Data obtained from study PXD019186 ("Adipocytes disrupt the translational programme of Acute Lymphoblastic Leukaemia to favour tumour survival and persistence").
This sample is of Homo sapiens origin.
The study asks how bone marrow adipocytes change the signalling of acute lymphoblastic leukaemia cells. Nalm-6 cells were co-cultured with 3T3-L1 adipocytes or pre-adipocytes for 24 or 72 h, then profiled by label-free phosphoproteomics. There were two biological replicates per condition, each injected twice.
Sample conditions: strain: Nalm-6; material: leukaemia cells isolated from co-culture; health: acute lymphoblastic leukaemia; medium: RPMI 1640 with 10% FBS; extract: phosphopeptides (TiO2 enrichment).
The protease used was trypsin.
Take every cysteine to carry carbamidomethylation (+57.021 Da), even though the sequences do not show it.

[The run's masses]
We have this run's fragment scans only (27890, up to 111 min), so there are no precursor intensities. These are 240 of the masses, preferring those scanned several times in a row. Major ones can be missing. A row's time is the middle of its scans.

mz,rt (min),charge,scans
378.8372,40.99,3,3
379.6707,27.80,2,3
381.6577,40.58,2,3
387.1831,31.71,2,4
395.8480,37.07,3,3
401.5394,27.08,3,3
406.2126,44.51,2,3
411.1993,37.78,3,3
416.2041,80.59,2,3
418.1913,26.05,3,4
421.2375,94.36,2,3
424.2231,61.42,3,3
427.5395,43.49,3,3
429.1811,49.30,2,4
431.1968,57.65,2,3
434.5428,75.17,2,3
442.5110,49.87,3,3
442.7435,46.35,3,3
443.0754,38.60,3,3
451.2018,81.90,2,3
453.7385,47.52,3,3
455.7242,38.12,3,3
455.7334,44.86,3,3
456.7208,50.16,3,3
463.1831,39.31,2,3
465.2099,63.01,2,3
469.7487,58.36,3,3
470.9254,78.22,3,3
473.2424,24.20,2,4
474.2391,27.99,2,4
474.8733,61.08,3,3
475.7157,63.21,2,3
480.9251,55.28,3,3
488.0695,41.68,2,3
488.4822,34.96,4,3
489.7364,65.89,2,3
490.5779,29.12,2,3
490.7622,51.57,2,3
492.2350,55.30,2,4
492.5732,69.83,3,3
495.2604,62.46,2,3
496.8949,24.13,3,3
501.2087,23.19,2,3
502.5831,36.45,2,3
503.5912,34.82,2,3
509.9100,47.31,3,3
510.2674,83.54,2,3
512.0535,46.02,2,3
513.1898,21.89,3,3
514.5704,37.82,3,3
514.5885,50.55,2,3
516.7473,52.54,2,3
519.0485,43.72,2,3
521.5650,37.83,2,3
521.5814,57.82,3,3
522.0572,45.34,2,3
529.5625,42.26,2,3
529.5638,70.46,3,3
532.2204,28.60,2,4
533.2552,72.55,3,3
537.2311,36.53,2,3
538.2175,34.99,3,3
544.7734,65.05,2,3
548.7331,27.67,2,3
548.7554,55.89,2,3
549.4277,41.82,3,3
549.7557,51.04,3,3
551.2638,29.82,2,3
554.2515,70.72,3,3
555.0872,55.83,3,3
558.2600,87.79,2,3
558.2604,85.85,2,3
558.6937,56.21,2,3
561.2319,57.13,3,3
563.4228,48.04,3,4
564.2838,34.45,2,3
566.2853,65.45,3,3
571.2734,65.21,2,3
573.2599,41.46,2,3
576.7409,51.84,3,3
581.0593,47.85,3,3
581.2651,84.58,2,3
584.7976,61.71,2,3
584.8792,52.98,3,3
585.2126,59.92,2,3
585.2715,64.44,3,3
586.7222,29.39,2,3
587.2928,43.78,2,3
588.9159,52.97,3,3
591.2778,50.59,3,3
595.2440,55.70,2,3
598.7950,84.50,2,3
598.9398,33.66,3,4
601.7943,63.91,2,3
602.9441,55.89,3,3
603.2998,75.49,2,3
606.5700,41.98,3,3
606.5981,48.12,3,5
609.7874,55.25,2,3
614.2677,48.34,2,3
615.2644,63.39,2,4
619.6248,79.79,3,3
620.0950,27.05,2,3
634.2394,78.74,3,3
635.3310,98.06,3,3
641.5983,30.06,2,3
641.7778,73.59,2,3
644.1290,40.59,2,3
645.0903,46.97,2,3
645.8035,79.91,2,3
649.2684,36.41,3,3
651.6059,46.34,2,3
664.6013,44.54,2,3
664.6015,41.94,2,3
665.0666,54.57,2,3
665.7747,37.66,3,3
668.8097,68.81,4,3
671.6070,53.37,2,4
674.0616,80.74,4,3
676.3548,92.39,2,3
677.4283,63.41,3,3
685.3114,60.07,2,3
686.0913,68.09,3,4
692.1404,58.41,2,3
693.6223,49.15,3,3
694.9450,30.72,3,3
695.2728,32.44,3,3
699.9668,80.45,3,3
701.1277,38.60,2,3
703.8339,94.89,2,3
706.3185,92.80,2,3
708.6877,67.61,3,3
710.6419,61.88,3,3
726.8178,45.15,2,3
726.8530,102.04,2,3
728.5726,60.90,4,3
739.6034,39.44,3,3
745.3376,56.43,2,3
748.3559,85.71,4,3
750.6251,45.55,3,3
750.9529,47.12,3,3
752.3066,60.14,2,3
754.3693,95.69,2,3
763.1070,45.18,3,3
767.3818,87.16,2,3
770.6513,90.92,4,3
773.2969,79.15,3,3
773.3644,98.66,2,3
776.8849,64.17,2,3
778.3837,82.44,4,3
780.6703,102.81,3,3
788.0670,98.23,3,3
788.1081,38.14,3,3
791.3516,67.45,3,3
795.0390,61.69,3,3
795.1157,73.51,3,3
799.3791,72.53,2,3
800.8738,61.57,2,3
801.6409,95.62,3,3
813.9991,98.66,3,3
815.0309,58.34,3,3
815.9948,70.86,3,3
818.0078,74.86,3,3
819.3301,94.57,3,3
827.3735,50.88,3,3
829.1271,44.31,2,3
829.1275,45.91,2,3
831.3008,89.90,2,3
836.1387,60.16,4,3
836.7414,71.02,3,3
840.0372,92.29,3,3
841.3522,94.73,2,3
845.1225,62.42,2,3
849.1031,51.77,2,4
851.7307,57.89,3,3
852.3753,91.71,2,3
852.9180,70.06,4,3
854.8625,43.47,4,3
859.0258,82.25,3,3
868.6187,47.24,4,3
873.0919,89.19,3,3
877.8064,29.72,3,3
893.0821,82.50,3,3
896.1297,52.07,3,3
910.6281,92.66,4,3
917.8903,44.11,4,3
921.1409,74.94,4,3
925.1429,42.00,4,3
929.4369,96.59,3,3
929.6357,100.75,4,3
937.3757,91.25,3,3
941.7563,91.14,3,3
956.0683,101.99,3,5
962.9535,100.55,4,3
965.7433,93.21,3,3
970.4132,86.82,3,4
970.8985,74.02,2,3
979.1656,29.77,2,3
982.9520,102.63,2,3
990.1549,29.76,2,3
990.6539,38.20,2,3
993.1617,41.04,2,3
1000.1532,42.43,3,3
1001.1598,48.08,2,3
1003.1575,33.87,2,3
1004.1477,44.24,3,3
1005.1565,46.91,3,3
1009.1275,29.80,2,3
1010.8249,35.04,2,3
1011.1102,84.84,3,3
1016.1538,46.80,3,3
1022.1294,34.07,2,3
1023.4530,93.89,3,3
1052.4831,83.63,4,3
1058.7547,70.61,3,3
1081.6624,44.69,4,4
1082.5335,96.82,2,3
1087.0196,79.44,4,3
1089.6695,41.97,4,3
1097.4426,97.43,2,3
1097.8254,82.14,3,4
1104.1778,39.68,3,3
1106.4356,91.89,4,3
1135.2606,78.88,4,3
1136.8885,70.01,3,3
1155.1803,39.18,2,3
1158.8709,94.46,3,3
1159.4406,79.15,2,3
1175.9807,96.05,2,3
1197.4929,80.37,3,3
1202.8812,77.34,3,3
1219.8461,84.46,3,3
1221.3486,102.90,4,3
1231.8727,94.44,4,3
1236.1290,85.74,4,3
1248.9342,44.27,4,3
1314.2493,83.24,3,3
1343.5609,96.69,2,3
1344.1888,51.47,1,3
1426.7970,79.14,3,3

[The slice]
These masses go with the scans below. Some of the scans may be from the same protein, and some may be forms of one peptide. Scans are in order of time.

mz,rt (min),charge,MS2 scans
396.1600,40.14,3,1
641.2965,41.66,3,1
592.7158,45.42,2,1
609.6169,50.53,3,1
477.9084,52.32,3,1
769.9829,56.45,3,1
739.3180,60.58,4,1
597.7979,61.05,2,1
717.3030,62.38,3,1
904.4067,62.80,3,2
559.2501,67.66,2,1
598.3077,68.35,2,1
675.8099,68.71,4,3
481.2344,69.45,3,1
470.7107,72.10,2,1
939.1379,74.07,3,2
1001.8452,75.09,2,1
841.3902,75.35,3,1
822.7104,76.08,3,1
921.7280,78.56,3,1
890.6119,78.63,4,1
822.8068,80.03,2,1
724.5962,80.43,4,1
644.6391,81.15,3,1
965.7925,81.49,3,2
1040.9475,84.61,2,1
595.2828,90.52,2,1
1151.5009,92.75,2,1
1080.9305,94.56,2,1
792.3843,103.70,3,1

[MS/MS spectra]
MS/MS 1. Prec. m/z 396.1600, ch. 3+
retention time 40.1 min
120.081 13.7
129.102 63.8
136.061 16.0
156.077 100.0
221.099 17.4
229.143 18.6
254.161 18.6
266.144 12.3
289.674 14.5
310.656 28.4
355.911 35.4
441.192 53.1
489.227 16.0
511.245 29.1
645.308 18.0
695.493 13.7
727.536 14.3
Fragment assignments: y(1) = 156.077; y(4) = 441.192; y(4)(2+) = 221.099; b(2) = 254.161; b(5)-H3PO4 = 511.245
Possible peptides:
1. RPS[Phospho]MGHPGMH - highly likely, 85%

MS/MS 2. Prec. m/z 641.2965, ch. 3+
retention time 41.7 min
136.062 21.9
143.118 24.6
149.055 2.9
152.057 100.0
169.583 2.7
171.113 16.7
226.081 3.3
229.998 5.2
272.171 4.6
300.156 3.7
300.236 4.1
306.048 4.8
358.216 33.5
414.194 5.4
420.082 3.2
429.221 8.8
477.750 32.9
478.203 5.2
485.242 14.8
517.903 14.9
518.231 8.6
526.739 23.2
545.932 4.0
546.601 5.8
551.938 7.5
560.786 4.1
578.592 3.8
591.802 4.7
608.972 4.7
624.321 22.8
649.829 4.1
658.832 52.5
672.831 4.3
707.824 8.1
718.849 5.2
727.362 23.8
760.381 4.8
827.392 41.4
Fragment assignments: y(2) = 272.171; y(6)(2+) = 358.216; y(12)(2+) = 624.321; y(13)(2+) = 707.824; b(2) = 171.113; b(3) = 300.156; y(13)-H3PO4(2+) = 658.832; y(14)-H3PO4(2+) = 727.362; y(16)-H3PO4(2+) = 827.392; a(2) = 143.118
Possible peptides:
1. AVEAHS[Phospho]GASTTDSSLRPR - highly likely, 85%

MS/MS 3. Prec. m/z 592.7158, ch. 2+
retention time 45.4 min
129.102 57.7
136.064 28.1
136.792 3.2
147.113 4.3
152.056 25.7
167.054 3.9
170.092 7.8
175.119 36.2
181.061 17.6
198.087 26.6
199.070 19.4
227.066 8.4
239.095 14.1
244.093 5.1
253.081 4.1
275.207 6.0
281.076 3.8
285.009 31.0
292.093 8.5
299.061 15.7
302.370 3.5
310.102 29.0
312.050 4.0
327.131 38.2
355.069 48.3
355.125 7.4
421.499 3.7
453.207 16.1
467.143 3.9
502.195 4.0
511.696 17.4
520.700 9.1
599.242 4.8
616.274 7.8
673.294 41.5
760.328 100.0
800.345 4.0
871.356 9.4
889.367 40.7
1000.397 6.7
Fragment assignments: y(1) = 175.119; y(3) = 453.207; y(4) = 616.274; y(5) = 673.294; y(6) = 760.328; y(7) = 889.367; y(4)-NH3 = 599.242; y(7)-H2O = 871.356; y(8)-NH3 = 1000.397; b(2)-H3PO4 = 198.087; b(3)-H3PO4 = 327.131
Possible peptides:
1. S[Phospho]QESGYYDR - almost certain, 99%

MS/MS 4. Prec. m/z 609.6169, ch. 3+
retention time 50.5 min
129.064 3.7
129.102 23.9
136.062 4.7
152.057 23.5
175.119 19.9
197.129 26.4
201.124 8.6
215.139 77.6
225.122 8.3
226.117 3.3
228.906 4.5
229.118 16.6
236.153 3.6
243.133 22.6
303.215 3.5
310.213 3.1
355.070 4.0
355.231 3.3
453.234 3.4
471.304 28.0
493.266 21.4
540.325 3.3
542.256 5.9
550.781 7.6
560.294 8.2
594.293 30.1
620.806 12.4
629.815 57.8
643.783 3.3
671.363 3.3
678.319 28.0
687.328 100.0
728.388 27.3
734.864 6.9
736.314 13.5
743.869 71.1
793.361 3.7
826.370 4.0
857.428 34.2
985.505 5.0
Fragment assignments: y(1) = 175.119; y(2) = 303.215; y(4) = 471.304; y(4)(2+) = 236.153; y(7) = 826.370; y(9)(2+) = 542.256; y(13)(2+) = 736.314; b(2) = 243.133; y(5)-H3PO4 = 540.325; y(6)-H3PO4 = 671.363; y(7)-H3PO4 = 728.388; y(8)-H3PO4 = 857.428; y(9)-H3PO4(2+) = 493.266; y(10)-H3PO4(2+) = 550.781; y(11)-H3PO4(2+) = 594.293; y(12)-H3PO4(2+) = 629.815; y(13)-H3PO4(2+) = 687.328; y(14)-H3PO4(2+) = 743.869; b(2)-H2O = 225.122; b(4)-H2O = 453.234; b(13)-H3PO4(2+) = 678.319; a(2) = 215.139; int ID-CO = 201.124; int ID = 229.118
Possible peptides:
1. EIIDASDKEGMS[Phospho]PAKR - almost certain, 99%

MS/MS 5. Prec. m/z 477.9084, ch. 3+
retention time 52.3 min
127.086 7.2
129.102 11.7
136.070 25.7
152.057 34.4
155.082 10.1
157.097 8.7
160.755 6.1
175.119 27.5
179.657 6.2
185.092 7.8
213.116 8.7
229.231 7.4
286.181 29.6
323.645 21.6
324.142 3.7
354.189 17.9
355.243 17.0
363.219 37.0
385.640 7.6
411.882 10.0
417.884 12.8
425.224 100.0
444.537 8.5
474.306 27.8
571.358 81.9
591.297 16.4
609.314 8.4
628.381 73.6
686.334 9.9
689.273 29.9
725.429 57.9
Fragment assignments: y(1) = 175.119; y(4) = 474.306; y(5) = 571.358; y(5)(2+) = 286.181; y(6) = 628.381; y(7) = 725.429; y(7)(2+) = 363.219; b(3)-H3PO4 = 354.189; b(4)-H3PO4 = 425.224; b(4)-H3PO4(2+) = 213.116; b(6)-H3PO4 = 609.314; b(6)-H2O = 689.273; int PG-CO = 127.086; int PG = 155.082; int PS-CO = 157.097; int PS = 185.092
Possible peptides:
1. RNT[Phospho]APSPGPSVIR - almost certain, 98%

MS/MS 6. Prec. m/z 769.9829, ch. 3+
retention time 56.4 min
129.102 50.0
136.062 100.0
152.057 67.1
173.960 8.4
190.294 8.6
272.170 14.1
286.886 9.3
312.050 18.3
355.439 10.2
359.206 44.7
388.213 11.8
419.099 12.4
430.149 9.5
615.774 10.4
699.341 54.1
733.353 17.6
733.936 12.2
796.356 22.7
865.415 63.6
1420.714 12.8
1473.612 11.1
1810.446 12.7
Fragment assignments: y(2) = 272.170; y(3) = 359.206; y(6) = 699.341; b(6) = 733.353; y(8)-H3PO4 = 865.415
Possible peptides:
1. KTEMDKSPFNS[Phospho]PS[Phospho]PQDSPR - about even, 45%
2. KTEMDKS[Phospho]PFNSPS[Phospho]PQDSPR - about even, 45%
Too few site-determining ions to place the modification firmly.

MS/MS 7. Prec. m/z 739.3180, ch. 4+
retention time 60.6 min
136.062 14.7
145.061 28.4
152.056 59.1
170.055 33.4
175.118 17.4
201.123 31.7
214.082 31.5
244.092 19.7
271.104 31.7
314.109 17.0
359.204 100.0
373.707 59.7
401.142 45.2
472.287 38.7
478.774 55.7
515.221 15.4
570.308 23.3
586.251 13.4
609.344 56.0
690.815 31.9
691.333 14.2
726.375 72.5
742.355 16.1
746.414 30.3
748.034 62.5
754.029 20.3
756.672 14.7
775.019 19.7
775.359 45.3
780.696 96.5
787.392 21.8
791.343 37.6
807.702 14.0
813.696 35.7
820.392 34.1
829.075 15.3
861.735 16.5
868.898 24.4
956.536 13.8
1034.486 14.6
Fragment assignments: none
Possible peptides: unknown

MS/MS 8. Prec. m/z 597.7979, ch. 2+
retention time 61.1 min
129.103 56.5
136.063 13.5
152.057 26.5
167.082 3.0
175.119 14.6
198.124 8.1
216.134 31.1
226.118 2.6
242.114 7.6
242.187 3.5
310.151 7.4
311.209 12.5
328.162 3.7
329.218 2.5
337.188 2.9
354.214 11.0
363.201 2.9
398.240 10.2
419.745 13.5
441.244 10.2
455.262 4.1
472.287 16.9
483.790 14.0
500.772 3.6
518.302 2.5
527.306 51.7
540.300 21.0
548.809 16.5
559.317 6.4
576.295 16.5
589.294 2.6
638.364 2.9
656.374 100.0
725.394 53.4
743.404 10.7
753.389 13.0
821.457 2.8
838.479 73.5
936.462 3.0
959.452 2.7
Fragment assignments: y(1) = 175.119; b(2) = 216.134; b(3) = 329.218; y(8)-H3PO4(2+) = 441.244; b(2)-H2O = 198.124; b(3)-H2O = 311.209; prec-H3PO4(2+) = 548.809; prec-NH3(2+) = 589.294
Possible peptides:
1. KSIKPS[Phospho]DSPR - more likely than not, 65%
2. KSIKPSDS[Phospho]PR - less likely, 20%
Too few site-determining ions to place the modification firmly.

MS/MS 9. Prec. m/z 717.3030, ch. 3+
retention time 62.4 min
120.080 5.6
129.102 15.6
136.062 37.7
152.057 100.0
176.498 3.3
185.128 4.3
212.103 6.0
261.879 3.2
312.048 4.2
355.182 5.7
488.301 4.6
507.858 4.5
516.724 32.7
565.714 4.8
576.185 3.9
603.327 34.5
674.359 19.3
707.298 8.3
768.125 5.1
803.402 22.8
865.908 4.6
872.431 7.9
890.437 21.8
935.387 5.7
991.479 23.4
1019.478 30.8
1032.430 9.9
Fragment assignments: y(10)(2+) = 565.714; b(4) = 488.301; b(5) = 603.327; b(6) = 674.359; b(7) = 803.402; b(8) = 890.437; b(9) = 1019.478; y(1)-H2O = 129.102; y(7)-H3PO4 = 707.298; y(9)-H3PO4 = 935.387; y(10)-H3PO4 = 1032.430; y(10)-H3PO4(2+) = 516.724; b(8)-H2O = 872.431; a(9) = 991.479; int IA = 185.128; int PN = 212.103; F immonium = 120.080
Possible peptides:
1. RIAFDAESEPNNSSGS[Phospho]MEK selected as M+1 - less likely, 35%
2. RIAFDAESEPNNSS[Phospho]GSMEK selected as M+1 - less likely, 25%
3. RIAFDAESEPNNS[Phospho]SGSMEK selected as M+1 - less likely, 25%
Too few site-determining ions to place the modification firmly.

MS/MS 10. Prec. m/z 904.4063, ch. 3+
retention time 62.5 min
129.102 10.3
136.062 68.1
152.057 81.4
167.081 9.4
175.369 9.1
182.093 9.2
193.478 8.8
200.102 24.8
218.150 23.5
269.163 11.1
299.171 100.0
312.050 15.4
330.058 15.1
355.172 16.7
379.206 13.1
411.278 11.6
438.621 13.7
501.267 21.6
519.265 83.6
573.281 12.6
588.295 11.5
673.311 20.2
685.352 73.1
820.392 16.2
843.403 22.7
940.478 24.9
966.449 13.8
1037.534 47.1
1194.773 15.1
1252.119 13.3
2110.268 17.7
Fragment assignments: y(2) = 218.150; y(5) = 501.267; y(6) = 588.295; y(7) = 685.352; y(10) = 940.478; y(11) = 1037.534; y(11)(2+) = 519.265; b(2) = 200.102; b(3) = 299.171; y(1)-H2O = 129.102; b(2)-H2O = 182.093
Possible peptides:
1. QAVPSGSSGSLSTSSSSS[Phospho]PPGTPSPADAK - less likely, 15%
2. QAVPSGSSGSLSTSSS[Phospho]SSPPGTPSPADAK - less likely, 10%
3. QAVPSGS[Phospho]SGSLSTSSSSSPPGTPSPADAK - less likely, 10%
4. QAVPSGSS[Phospho]GSLSTSSSSSPPGTPSPADAK - less likely, 10%
Too few site-determining ions to place the modification firmly.

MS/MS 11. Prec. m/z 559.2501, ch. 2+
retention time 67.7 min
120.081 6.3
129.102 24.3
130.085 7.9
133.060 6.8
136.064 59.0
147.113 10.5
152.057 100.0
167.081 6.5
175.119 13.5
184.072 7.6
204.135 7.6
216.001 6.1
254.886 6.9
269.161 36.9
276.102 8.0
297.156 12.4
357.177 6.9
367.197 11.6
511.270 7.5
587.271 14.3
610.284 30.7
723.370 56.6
Fragment assignments: y(1) = 147.113; y(2) = 204.135; y(3) = 367.197; y(5) = 610.284; y(6) = 723.370; y(1)-H2O = 129.102; y(1)-NH3 = 130.085; b(2)-H3PO4 = 184.072; b(3)-H3PO4 = 297.156; int LDQ = 357.177
Possible peptides:
1. NS[Phospho]ILDQYGK - almost certain, 99%

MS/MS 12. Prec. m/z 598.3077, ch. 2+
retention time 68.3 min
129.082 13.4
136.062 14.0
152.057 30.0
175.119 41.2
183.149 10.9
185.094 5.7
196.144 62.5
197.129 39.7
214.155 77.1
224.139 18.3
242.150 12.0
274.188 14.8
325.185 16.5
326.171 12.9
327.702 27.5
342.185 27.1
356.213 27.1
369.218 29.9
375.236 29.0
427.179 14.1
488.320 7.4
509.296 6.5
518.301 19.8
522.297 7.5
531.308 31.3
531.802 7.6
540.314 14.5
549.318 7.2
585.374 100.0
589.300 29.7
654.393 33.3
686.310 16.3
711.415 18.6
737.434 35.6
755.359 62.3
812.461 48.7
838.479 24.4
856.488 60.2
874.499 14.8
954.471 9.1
Fragment assignments: y(1) = 175.119; y(2) = 274.188; y(3) = 375.236; y(4) = 488.320; y(5) = 585.374; y(8) = 954.471; b(2) = 242.150; y(6)-H3PO4 = 654.393; y(6)-H3PO4(2+) = 327.702; y(8)-H3PO4 = 856.488; b(2)-H2O = 224.139; b(3)-H2O = 325.185; b(3)-NH3 = 326.171; a(2) = 214.155; prec-H3PO4(2+) = 549.318; prec-H2O(2+) = 589.300
Possible peptides:
1. QITTS[Phospho]PITVR - almost certain, 99%

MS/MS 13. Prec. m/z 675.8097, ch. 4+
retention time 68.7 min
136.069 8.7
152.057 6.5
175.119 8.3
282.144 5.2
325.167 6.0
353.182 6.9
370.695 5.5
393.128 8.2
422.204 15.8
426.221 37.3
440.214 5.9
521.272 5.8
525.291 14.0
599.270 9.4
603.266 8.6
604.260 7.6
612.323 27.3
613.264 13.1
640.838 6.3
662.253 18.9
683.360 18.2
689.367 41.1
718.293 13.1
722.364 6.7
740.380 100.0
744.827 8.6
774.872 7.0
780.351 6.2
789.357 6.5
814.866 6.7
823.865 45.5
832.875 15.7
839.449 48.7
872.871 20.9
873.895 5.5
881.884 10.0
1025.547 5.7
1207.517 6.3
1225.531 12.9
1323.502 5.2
Fragment assignments: y(1) = 175.119; y(4) = 426.221; y(5) = 525.291; y(6) = 612.323; y(7) = 683.360; y(8) = 740.380; y(8)(2+) = 370.695; y(9) = 839.449; y(11) = 1025.547; y(14)(2+) = 640.838; y(15)(2+) = 689.367; b(10) = 1323.502; b(10)(2+) = 662.253; y(8)-H2O = 722.364; b(3)-H3PO4 = 393.128; b(5)-H3PO4 = 603.266; b(6)-H3PO4 = 718.293; b(10)-H3PO4 = 1225.531; b(10)-H3PO4(2+) = 613.264; b(14)-H3PO4(2+) = 789.357; b(15)-H3PO4(2+) = 832.875; int PPS = 282.144; int PPSA = 353.182; int PPSAS = 440.214
Possible peptides:
1. S[Phospho]RS[Phospho]PLDKDTYPPSASVVGASVGGHR - almost certain, 99%

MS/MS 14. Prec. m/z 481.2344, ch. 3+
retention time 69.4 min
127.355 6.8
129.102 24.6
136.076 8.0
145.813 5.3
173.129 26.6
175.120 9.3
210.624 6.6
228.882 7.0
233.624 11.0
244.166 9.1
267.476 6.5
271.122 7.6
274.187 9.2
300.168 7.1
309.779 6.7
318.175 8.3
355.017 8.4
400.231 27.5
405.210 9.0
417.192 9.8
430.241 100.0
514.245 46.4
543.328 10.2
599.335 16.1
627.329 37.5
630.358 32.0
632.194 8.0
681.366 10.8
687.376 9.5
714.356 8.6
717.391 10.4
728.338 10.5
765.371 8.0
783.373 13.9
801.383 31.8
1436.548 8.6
Fragment assignments: y(1) = 175.120; y(2) = 274.187; y(6) = 728.338; b(3) = 417.192; b(4) = 514.245; b(5) = 627.329; b(6) = 714.356; b(7) = 801.383; y(4)-H3PO4 = 430.241; y(5)-H3PO4 = 543.328; y(6)-H3PO4 = 630.358; y(7)-H3PO4 = 717.391; b(2)-NH3 = 271.122; b(7)-H2O = 783.373; a(5) = 599.335
Possible peptides:
1. MREPLSSISS[Phospho]VR - more likely than not, 80%
2. MREPLSSIS[Phospho]SVR - less likely, 20%
Too few site-determining ions to place the modification firmly.

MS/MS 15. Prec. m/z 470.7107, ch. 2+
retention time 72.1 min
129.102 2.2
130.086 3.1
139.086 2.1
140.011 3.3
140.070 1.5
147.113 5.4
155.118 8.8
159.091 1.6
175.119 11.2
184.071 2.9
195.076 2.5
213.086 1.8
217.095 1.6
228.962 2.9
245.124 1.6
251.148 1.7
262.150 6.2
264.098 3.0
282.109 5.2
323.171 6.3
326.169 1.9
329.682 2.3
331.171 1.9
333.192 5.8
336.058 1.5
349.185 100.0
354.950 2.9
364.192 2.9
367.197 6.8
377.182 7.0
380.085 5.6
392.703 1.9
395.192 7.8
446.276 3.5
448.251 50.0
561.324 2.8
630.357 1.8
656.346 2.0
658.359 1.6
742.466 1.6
Fragment assignments: y(1) = 175.119; y(2) = 262.150; y(3) = 349.185; y(4) = 448.251; b(2) = 213.086; b(3) = 380.085; y(2)-NH3 = 245.124; y(3)-H2O = 331.171; y(6)-H3PO4 = 630.357; b(2)-H2O = 195.076; b(3)-H3PO4 = 282.109; b(4)-H3PO4 = 395.192
Possible peptides:
1. [Gln->pyro-Glu]-QTS[Phospho]LVSSR - highly likely, 90%
2. [Gln->pyro-Glu]-QT[Phospho]SLVSSR - less likely, 10%
Too few site-determining ions to place the modification firmly.

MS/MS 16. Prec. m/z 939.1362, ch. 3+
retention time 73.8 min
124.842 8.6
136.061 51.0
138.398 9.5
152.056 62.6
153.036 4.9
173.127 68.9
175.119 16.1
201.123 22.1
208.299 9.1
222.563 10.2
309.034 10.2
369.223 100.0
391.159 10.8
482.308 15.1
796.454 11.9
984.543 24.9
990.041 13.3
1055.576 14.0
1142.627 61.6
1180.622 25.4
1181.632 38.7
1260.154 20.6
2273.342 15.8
Fragment assignments: y(1) = 175.119; y(3) = 369.223; y(4) = 482.308; y(7) = 796.454; y(9) = 984.543; y(10) = 1055.576; y(11) = 1142.627; y(20)(2+) = 990.041; b(2) = 201.123; a(2) = 173.127
Possible peptides:
1. TVSSPPTS[Phospho]PRPGSAATVSASTSNIIPPR - about even, 40%
2. TVSS[Phospho]PPTSPRPGSAATVSASTSNIIPPR - less likely, 35%
3. TVS[Phospho]SPPTSPRPGSAATVSASTSNIIPPR - less likely, 10%
Too few site-determining ions to place the modification firmly.

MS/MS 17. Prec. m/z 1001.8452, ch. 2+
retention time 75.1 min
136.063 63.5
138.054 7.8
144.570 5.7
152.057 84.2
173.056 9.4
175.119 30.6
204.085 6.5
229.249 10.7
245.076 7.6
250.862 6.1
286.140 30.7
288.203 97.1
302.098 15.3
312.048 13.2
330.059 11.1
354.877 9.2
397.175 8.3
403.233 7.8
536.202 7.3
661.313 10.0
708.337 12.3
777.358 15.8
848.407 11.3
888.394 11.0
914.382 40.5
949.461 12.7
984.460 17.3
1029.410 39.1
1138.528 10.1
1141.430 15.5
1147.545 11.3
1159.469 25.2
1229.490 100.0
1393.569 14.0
Fragment assignments: y(1) = 175.119; y(2) = 288.203; y(3) = 403.233; y(5) = 661.313; b(3) = 286.140; b(4)-H2O = 397.175; int GDE = 302.098
Possible peptides:
1. IGDEY[Phospho]AEDS[Phospho]SDEEDIR - about even, 40%
2. IGDEYAEDS[Phospho]S[Phospho]DEEDIR - less likely, 30%
3. IGDEY[Phospho]AEDSS[Phospho]DEEDIR - less likely, 20%
Too few site-determining ions to place the modification firmly.

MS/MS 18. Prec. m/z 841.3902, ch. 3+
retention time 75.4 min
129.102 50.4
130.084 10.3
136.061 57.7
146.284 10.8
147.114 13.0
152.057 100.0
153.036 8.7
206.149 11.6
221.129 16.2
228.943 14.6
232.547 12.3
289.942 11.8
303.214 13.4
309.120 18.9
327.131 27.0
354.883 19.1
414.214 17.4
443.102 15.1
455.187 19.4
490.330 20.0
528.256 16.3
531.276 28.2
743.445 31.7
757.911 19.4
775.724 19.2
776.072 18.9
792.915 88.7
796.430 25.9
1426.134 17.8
Fragment assignments: none
Possible peptides: no reliable match

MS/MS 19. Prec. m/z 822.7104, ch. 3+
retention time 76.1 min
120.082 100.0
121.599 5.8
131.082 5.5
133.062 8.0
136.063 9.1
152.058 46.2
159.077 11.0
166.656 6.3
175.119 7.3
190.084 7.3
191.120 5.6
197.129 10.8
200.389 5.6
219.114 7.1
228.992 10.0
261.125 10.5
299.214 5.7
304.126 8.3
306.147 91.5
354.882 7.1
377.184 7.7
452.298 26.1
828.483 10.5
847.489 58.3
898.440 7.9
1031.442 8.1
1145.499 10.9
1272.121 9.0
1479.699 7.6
Fragment assignments: y(1) = 133.062; y(2) = 190.084; y(3) = 304.126; y(11) = 1145.499; b(2) = 159.077; b(3) = 306.147; b(4) = 377.184; b(8) = 828.483; y(17)-H3PO4(2+) = 898.440; a(2) = 131.082; int AF-CO = 191.120; int PV = 197.129; int AF = 219.114; int PVVR = 452.298; F immonium = 120.082
Possible peptides:
1. SAFAPVVRPQTS[Phospho]PPPTCTSTNGN - more likely than not, 65%
2. SAFAPVVRPQT[Phospho]SPPPTCTSTNGN - less likely, 10%
3. SAFAPVVRPQTSPPPTCTS[Phospho]TNGN - less likely, 5%
Too few site-determining ions to place the modification firmly.

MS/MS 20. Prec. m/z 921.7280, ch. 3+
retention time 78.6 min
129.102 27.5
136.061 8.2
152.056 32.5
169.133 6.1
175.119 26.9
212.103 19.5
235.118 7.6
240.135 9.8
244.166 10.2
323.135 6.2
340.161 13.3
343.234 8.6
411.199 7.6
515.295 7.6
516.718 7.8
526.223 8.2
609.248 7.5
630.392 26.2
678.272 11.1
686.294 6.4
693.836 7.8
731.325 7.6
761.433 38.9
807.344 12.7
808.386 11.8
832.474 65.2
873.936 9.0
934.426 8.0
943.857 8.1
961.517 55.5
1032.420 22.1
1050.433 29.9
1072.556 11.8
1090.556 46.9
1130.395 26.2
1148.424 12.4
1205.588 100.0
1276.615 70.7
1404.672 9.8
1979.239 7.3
Fragment assignments: y(1) = 175.119; y(5) = 630.392; y(6) = 761.433; y(7) = 832.474; y(8) = 961.517; y(9) = 1090.556; y(10) = 1205.588; y(11) = 1276.615; y(12) = 1404.672; y(14)(2+) = 808.386; b(9) = 1148.424; y(9)-H2O = 1072.556; y(12)-H2O(2+) = 693.836; b(2)-H2O = 240.135; b(7)-H3PO4 = 807.344; b(9)-H3PO4 = 1050.433; b(9)-H2O = 1130.395; int PN = 212.103; int PH = 235.118; int PNQ = 340.161; int PNQA = 411.199; int PNQAD = 526.223; int PHMQD = 609.248
Possible peptides:
1. EKDS[Phospho]PHMQDPNQADEEAMTQIIR - almost certain, 99%

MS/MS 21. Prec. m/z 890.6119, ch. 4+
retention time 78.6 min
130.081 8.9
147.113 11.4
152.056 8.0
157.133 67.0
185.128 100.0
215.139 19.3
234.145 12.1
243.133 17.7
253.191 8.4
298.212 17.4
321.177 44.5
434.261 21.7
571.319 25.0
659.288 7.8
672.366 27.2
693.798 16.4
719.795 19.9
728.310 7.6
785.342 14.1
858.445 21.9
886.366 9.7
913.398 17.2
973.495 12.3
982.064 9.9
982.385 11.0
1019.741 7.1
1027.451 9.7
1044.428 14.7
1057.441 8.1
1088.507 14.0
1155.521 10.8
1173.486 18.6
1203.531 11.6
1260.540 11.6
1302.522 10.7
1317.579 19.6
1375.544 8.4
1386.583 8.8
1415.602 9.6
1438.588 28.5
Fragment assignments: y(1) = 147.113; y(2) = 234.145; y(3) = 321.177; y(4) = 434.261; y(5) = 571.319; y(6) = 672.366; y(7) = 858.445; y(9) = 1088.507; y(10) = 1203.531; y(11) = 1260.540; y(12) = 1317.579; y(12)(2+) = 659.288; b(2) = 185.128; b(3) = 298.212; y(13)-H3PO4 = 1386.583; y(13)-H3PO4(2+) = 693.798; a(2) = 157.133; int LE-CO = 215.139; int LE = 243.133
Possible peptides:
1. IALESEGRPEEQMESDNCS[Phospho]GGDDDWTHLSSK - more likely than not, 70%
2. IALESEGRPEEQMES[Phospho]DNCSGGDDDWTHLSSK - less likely, 10%
3. IALES[Phospho]EGRPEEQMESDNCSGGDDDWTHLSSK - less likely, 10%
Too few site-determining ions to place the modification firmly.

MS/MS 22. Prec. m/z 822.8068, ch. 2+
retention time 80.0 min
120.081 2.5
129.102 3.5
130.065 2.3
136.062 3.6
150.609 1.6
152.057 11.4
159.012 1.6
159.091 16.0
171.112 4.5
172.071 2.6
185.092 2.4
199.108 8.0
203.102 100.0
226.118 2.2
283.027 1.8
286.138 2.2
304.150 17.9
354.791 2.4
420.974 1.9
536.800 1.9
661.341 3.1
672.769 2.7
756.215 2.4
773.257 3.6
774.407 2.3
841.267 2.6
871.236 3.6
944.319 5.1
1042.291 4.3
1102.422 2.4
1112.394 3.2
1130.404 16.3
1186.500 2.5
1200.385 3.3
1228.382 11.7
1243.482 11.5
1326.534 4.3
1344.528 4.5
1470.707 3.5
Fragment assignments: y(2) = 203.102; y(3) = 304.150; b(6) = 756.215; b(7) = 871.236; b(10) = 1042.291; b(11) = 1228.382; y(2)-H2O = 185.092; y(3)-H2O = 286.138; b(2)-H2O = 226.118; b(7)-H3PO4 = 773.257; b(10)-H3PO4 = 944.319; b(11)-H3PO4 = 1130.404; b(12)-H3PO4 = 1243.482; b(13)-H3PO4 = 1344.528; b(13)-H3PO4(2+) = 672.769; a(11) = 1200.385; int TP-CO = 171.112; int GGG = 172.071; int TP = 199.108; W immonium = 159.091
Possible peptides:
1. KDDS[Phospho]DDDGGGWITPS - highly likely, 90%

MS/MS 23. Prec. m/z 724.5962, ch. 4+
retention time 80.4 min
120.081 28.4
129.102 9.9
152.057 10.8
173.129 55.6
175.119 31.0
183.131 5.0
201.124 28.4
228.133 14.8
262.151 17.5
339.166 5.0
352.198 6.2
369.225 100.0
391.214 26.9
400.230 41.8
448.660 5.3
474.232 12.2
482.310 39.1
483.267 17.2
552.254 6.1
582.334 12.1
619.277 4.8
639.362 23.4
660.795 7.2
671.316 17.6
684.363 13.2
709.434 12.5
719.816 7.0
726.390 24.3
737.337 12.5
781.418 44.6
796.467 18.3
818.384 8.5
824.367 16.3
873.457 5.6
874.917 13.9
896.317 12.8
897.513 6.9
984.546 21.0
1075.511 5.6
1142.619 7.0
Fragment assignments: y(1) = 175.119; y(3) = 369.225; y(4) = 482.310; y(6) = 709.434; y(7) = 796.467; y(8) = 897.513; y(9) = 984.546; y(11) = 1142.619; b(2) = 201.124; y(3)-NH3 = 352.198; a(2) = 173.129; int NI = 228.133
Possible peptides:
1. TVSS[Phospho]PPTS[Phospho]PRPGSAATVSASTSNIIPPR - less likely, 25%
2. TVSS[Phospho]PPTSPRPGSAAT[Phospho]VSASTSNIIPPR - less likely, 10%
3. TVSS[Phospho]PPTSPRPGS[Phospho]AATVSASTSNIIPPR - less likely, 10%
4. TVS[Phospho]S[Phospho]PPTSPRPGSAATVSASTSNIIPPR - less likely, 10%
Too few site-determining ions to place the modification firmly.

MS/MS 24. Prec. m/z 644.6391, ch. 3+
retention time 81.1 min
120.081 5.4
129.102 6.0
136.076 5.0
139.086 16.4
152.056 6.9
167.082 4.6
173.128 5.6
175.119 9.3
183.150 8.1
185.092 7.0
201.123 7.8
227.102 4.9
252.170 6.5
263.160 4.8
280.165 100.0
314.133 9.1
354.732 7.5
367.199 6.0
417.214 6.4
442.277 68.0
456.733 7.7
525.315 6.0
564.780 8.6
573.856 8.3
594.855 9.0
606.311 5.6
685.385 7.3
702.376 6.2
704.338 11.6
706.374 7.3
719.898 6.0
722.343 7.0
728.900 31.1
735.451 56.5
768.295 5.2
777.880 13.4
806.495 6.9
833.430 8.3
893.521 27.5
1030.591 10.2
Fragment assignments: y(1) = 175.119; y(4) = 442.277; y(7) = 833.430; y(7)(2+) = 417.214; y(10)(2+) = 564.780; y(14)(2+) = 777.880; y(5)-H3PO4 = 525.315; y(5)-H3PO4(2+) = 263.160; y(7)-H3PO4 = 735.451; y(8)-H3PO4 = 806.495; y(9)-H3PO4 = 893.521; y(10)-H3PO4 = 1030.591; y(13)-H3PO4(2+) = 685.385; y(14)-H3PO4(2+) = 728.900; b(2)-H3PO4 = 167.082; b(3)-H3PO4 = 280.165; b(4)-H3PO4 = 367.199; b(7)-H3PO4 = 706.374; int IS-CO = 173.128; int SP = 185.092; int IS = 201.123; int PE = 227.102; int SPE = 314.133
Possible peptides:
1. S[Phospho]PISPELHSAPLT[Phospho]PVAR - almost certain, 99%

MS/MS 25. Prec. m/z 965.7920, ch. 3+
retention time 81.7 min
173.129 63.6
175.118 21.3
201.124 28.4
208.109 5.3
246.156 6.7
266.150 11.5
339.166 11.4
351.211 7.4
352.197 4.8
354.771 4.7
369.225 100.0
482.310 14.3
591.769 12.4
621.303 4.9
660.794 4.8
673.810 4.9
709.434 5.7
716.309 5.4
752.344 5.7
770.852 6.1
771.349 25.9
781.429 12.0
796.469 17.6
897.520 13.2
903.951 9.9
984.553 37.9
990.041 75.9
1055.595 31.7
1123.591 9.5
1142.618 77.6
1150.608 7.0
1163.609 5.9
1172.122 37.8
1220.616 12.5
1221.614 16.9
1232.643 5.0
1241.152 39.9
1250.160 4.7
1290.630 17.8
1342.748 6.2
Fragment assignments: y(1) = 175.118; y(3) = 369.225; y(4) = 482.310; y(6) = 709.434; y(7) = 796.469; y(8) = 897.520; y(9) = 984.553; y(10) = 1055.595; y(11) = 1142.618; y(13) = 1342.748; y(20)(2+) = 990.041; b(2) = 201.124; y(3)-NH3 = 352.197; y(23)-H3PO4(2+) = 1123.591; y(24)-H3PO4(2+) = 1172.122; a(2) = 173.129
Possible peptides:
1. TVSS[Phospho]PPTS[Phospho]PRPGSAATVSASTSNIIPPR - more likely than not, 75%
2. TVS[Phospho]SPPTS[Phospho]PRPGSAATVSASTSNIIPPR - less likely, 15%
Too few site-determining ions to place the modification firmly.

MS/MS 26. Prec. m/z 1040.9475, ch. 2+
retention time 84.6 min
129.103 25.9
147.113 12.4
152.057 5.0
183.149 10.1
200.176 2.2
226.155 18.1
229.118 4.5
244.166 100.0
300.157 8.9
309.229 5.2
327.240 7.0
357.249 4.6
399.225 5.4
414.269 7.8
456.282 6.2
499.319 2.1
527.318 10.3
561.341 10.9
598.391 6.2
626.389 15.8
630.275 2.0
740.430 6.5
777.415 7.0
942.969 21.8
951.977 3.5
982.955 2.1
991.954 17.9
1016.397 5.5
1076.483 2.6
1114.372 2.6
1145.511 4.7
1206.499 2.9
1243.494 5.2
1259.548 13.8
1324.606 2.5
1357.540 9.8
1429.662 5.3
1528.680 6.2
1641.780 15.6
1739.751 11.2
Fragment assignments: y(1) = 147.113; y(2) = 244.166; y(3) = 357.249; y(4) = 414.269; y(5) = 561.341; y(7) = 777.415; b(3) = 327.240; b(4) = 456.282; b(5) = 527.318; b(6) = 626.389; b(7) = 740.430; y(1)-H2O = 129.103; y(2)-H2O = 226.155; y(10)-H3PO4 = 1076.483; y(11)-H3PO4 = 1243.494; y(12)-H3PO4 = 1357.540; b(3)-H2O = 309.229; b(11)-H3PO4 = 1206.499; b(16)-H3PO4 = 1739.751; a(2) = 200.176; a(6) = 598.391; prec-H3PO4(2+) = 991.954; int VE = 229.118; int VEA = 300.157; int VVEA = 399.225
Possible peptides:
1. KVVEAVNS[Phospho]DS[Phospho]DSEFGIPK - almost certain, 98%

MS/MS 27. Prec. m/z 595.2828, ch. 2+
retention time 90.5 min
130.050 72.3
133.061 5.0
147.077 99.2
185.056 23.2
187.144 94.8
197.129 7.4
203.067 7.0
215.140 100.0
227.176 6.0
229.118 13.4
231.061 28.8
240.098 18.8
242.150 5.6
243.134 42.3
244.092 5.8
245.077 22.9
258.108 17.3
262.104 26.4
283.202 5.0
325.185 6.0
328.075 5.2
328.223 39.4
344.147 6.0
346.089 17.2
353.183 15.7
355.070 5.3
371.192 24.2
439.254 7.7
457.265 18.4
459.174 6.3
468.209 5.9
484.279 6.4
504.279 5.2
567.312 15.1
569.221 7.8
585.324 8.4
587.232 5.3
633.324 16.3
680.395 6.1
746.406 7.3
Fragment assignments: y(1) = 147.077; y(2) = 262.104; b(2) = 215.140; b(3) = 328.223; b(4) = 457.265; b(5) = 585.324; y(1)-NH3 = 130.050; y(2)-H2O = 244.092; y(2)-NH3 = 245.077; y(5)-H2O = 587.232; b(2)-H2O = 197.129; b(4)-H2O = 439.254; b(5)-H2O = 567.312; b(6)-H2O = 680.395; a(2) = 187.144; int DD-CO = 203.067; int LL = 227.176; int LD = 229.118; int DD = 231.061; int EQ-H2O = 240.098; int QL = 242.150; int LE = 243.134; int EQ = 258.108; int LDD = 344.147; int DDD = 346.089; int LEQ-H2O = 353.183; int LEQ = 371.192; int LDDD = 459.174; int LLEQ = 484.279
Possible peptides:
1. TLLEQLDDDQ - almost certain, 99%

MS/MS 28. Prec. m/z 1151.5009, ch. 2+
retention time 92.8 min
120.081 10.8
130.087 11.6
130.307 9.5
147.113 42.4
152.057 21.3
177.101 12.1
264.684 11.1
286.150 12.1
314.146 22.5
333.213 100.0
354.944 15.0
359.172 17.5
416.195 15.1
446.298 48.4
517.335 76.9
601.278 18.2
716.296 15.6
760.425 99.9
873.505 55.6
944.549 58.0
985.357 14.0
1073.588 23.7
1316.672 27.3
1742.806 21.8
Fragment assignments: y(1) = 147.113; y(3) = 333.213; y(4) = 446.298; y(5) = 517.335; y(7) = 760.425; y(8) = 873.505; y(9) = 944.549; y(10) = 1073.588; y(12) = 1316.672; b(5) = 314.146; y(1)-NH3 = 130.087; b(8)-H3PO4 = 601.278; b(9)-H3PO4 = 716.296; a(5) = 286.150; F immonium = 120.081
Possible peptides:
1. AGGAGFGT[Phospho]DGDDQEAINEAISVK - almost certain, 99%

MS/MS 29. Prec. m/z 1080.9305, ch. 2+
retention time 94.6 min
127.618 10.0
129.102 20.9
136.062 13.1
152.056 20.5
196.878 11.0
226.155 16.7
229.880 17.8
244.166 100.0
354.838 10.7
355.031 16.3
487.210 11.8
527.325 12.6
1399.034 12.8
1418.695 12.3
Fragment assignments: y(2) = 244.166; b(5) = 527.325; y(1)-H2O = 129.102; y(2)-H2O = 226.155
Possible peptides:
1. KVVEAVNS[Phospho]DS[Phospho]DS[Phospho]EFGIPK - about even, 50%

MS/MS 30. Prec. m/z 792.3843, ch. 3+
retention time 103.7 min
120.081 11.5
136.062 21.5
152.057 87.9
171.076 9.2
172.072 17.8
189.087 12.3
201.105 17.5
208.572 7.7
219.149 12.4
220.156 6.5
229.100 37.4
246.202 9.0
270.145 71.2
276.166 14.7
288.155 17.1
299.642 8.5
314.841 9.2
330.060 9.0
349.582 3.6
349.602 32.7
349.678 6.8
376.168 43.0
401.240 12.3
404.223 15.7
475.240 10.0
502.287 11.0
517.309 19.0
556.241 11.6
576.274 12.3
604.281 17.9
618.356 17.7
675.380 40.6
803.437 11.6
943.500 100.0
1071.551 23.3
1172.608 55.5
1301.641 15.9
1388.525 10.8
Fragment assignments: y(2) = 276.166; y(3) = 404.223; y(4) = 517.309; y(5) = 618.356; y(6) = 675.380; y(7) = 803.437; b(2) = 189.087; b(3) = 288.155; b(4) = 401.240; b(5) = 502.287; y(9)-H3PO4 = 943.500; y(10)-H3PO4 = 1071.551; y(11)-H3PO4 = 1172.608; y(12)-H3PO4 = 1301.641; b(2)-H2O = 171.076; b(3)-H2O = 270.145; int PM-CO = 201.105; int PM = 229.100; int PMF = 376.168; int PMFV = 475.240; int PMFVE = 604.281; F immonium = 120.081
Possible peptides:
1. STVLTPMFVETQAS[Phospho]QGTLQTR - almost certain, 99%

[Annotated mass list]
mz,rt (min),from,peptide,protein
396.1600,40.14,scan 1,RPS[Phospho]MGHPGMH,PRPF40A
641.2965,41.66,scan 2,AVEAHS[Phospho]GASTTDSSLRPR,S1PR4
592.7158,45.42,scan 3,S[Phospho]QESGYYDR,MATR3
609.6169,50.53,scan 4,EIIDASDKEGMS[Phospho]PAKR,PRP4K
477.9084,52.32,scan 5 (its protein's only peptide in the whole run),RNT[Phospho]APSPGPSVIR,PLEKHG2 (rests on one peptide)
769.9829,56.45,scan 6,KTEMDKSPFNS[Phospho]PS[Phospho]PQDSPR (site uncertain),NFIC
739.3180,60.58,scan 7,unassigned,-
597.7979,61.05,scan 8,KSIKPS[Phospho]DSPR (site uncertain),ZNF592
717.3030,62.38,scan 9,RIAFDAESEPNNSSGS[Phospho]MEK selected as M+1 (site uncertain),ELMO1
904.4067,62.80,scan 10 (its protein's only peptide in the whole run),QAVPSGSSGSLSTSSSSS[Phospho]PPGTPSPADAK (only a guess),"CEBPB, if the peptide is right (rests on one peptide)"
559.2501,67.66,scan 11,NS[Phospho]ILDQYGK,AHCTF1
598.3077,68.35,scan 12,QITTS[Phospho]PITVR,LATS1
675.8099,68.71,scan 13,S[Phospho]RS[Phospho]PLDKDTYPPSASVVGASVGGHR,RBM15
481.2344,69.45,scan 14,MREPLSSISS[Phospho]VR (site uncertain),S1PR4
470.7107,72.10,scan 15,[Gln->pyro-Glu]-QTS[Phospho]LVSSR (site uncertain),SNW1
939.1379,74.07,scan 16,TVSSPPTS[Phospho]PRPGSAATVSASTSNIIPPR (site uncertain),SRP72
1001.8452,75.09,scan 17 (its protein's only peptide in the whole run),IGDEY[Phospho]AEDS[Phospho]SDEEDIR (site uncertain),BOP1 (rests on one peptide)
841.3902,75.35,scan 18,unassigned,-
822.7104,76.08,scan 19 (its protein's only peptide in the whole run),SAFAPVVRPQTS[Phospho]PPPTCTSTNGN (uncertain),"EBF1, if the peptide is right (rests on one peptide)"
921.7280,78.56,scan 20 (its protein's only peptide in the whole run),EKDS[Phospho]PHMQDPNQADEEAMTQIIR,NFYA (rests on one peptide)
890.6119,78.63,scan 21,IALESEGRPEEQMESDNCS[Phospho]GGDDDWTHLSSK (site uncertain),SQSTM1
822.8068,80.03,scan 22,KDDS[Phospho]DDDGGGWITPS,NOB1
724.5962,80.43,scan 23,TVSS[Phospho]PPTS[Phospho]PRPGSAATVSASTSNIIPPR (only a guess),"SRP72, if the peptide is right"
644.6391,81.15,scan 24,S[Phospho]PISPELHSAPLT[Phospho]PVAR,KANSL1
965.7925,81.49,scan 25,TVSS[Phospho]PPTS[Phospho]PRPGSAATVSASTSNIIPPR (site uncertain),SRP72
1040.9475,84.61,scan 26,KVVEAVNS[Phospho]DS[Phospho]DSEFGIPK,TOP2B
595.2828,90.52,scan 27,TLLEQLDDDQ,PRPF40A
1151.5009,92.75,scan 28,AGGAGFGT[Phospho]DGDDQEAINEAISVK,SIRT1
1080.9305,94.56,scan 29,KVVEAVNS[Phospho]DS[Phospho]DS[Phospho]EFGIPK (uncertain),"TOP2B, if the peptide is right"
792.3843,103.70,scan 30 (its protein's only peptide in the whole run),STVLTPMFVETQAS[Phospho]QGTLQTR,PRKDC (rests on one peptide)

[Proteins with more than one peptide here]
- Scans 1 and 27: 2 peptides of Pre-mRNA-processing factor 40 homolog A (PRPF40A, O75400). These scans cover residues 53-62 and 948-957 of its 957 residues.
- Scans 2 and 14: 2 peptides of Sphingosine 1-phosphate receptor 4 (S1PR4, O95977). These scans cover residues 341-358 and 371-382 of its 384 residues.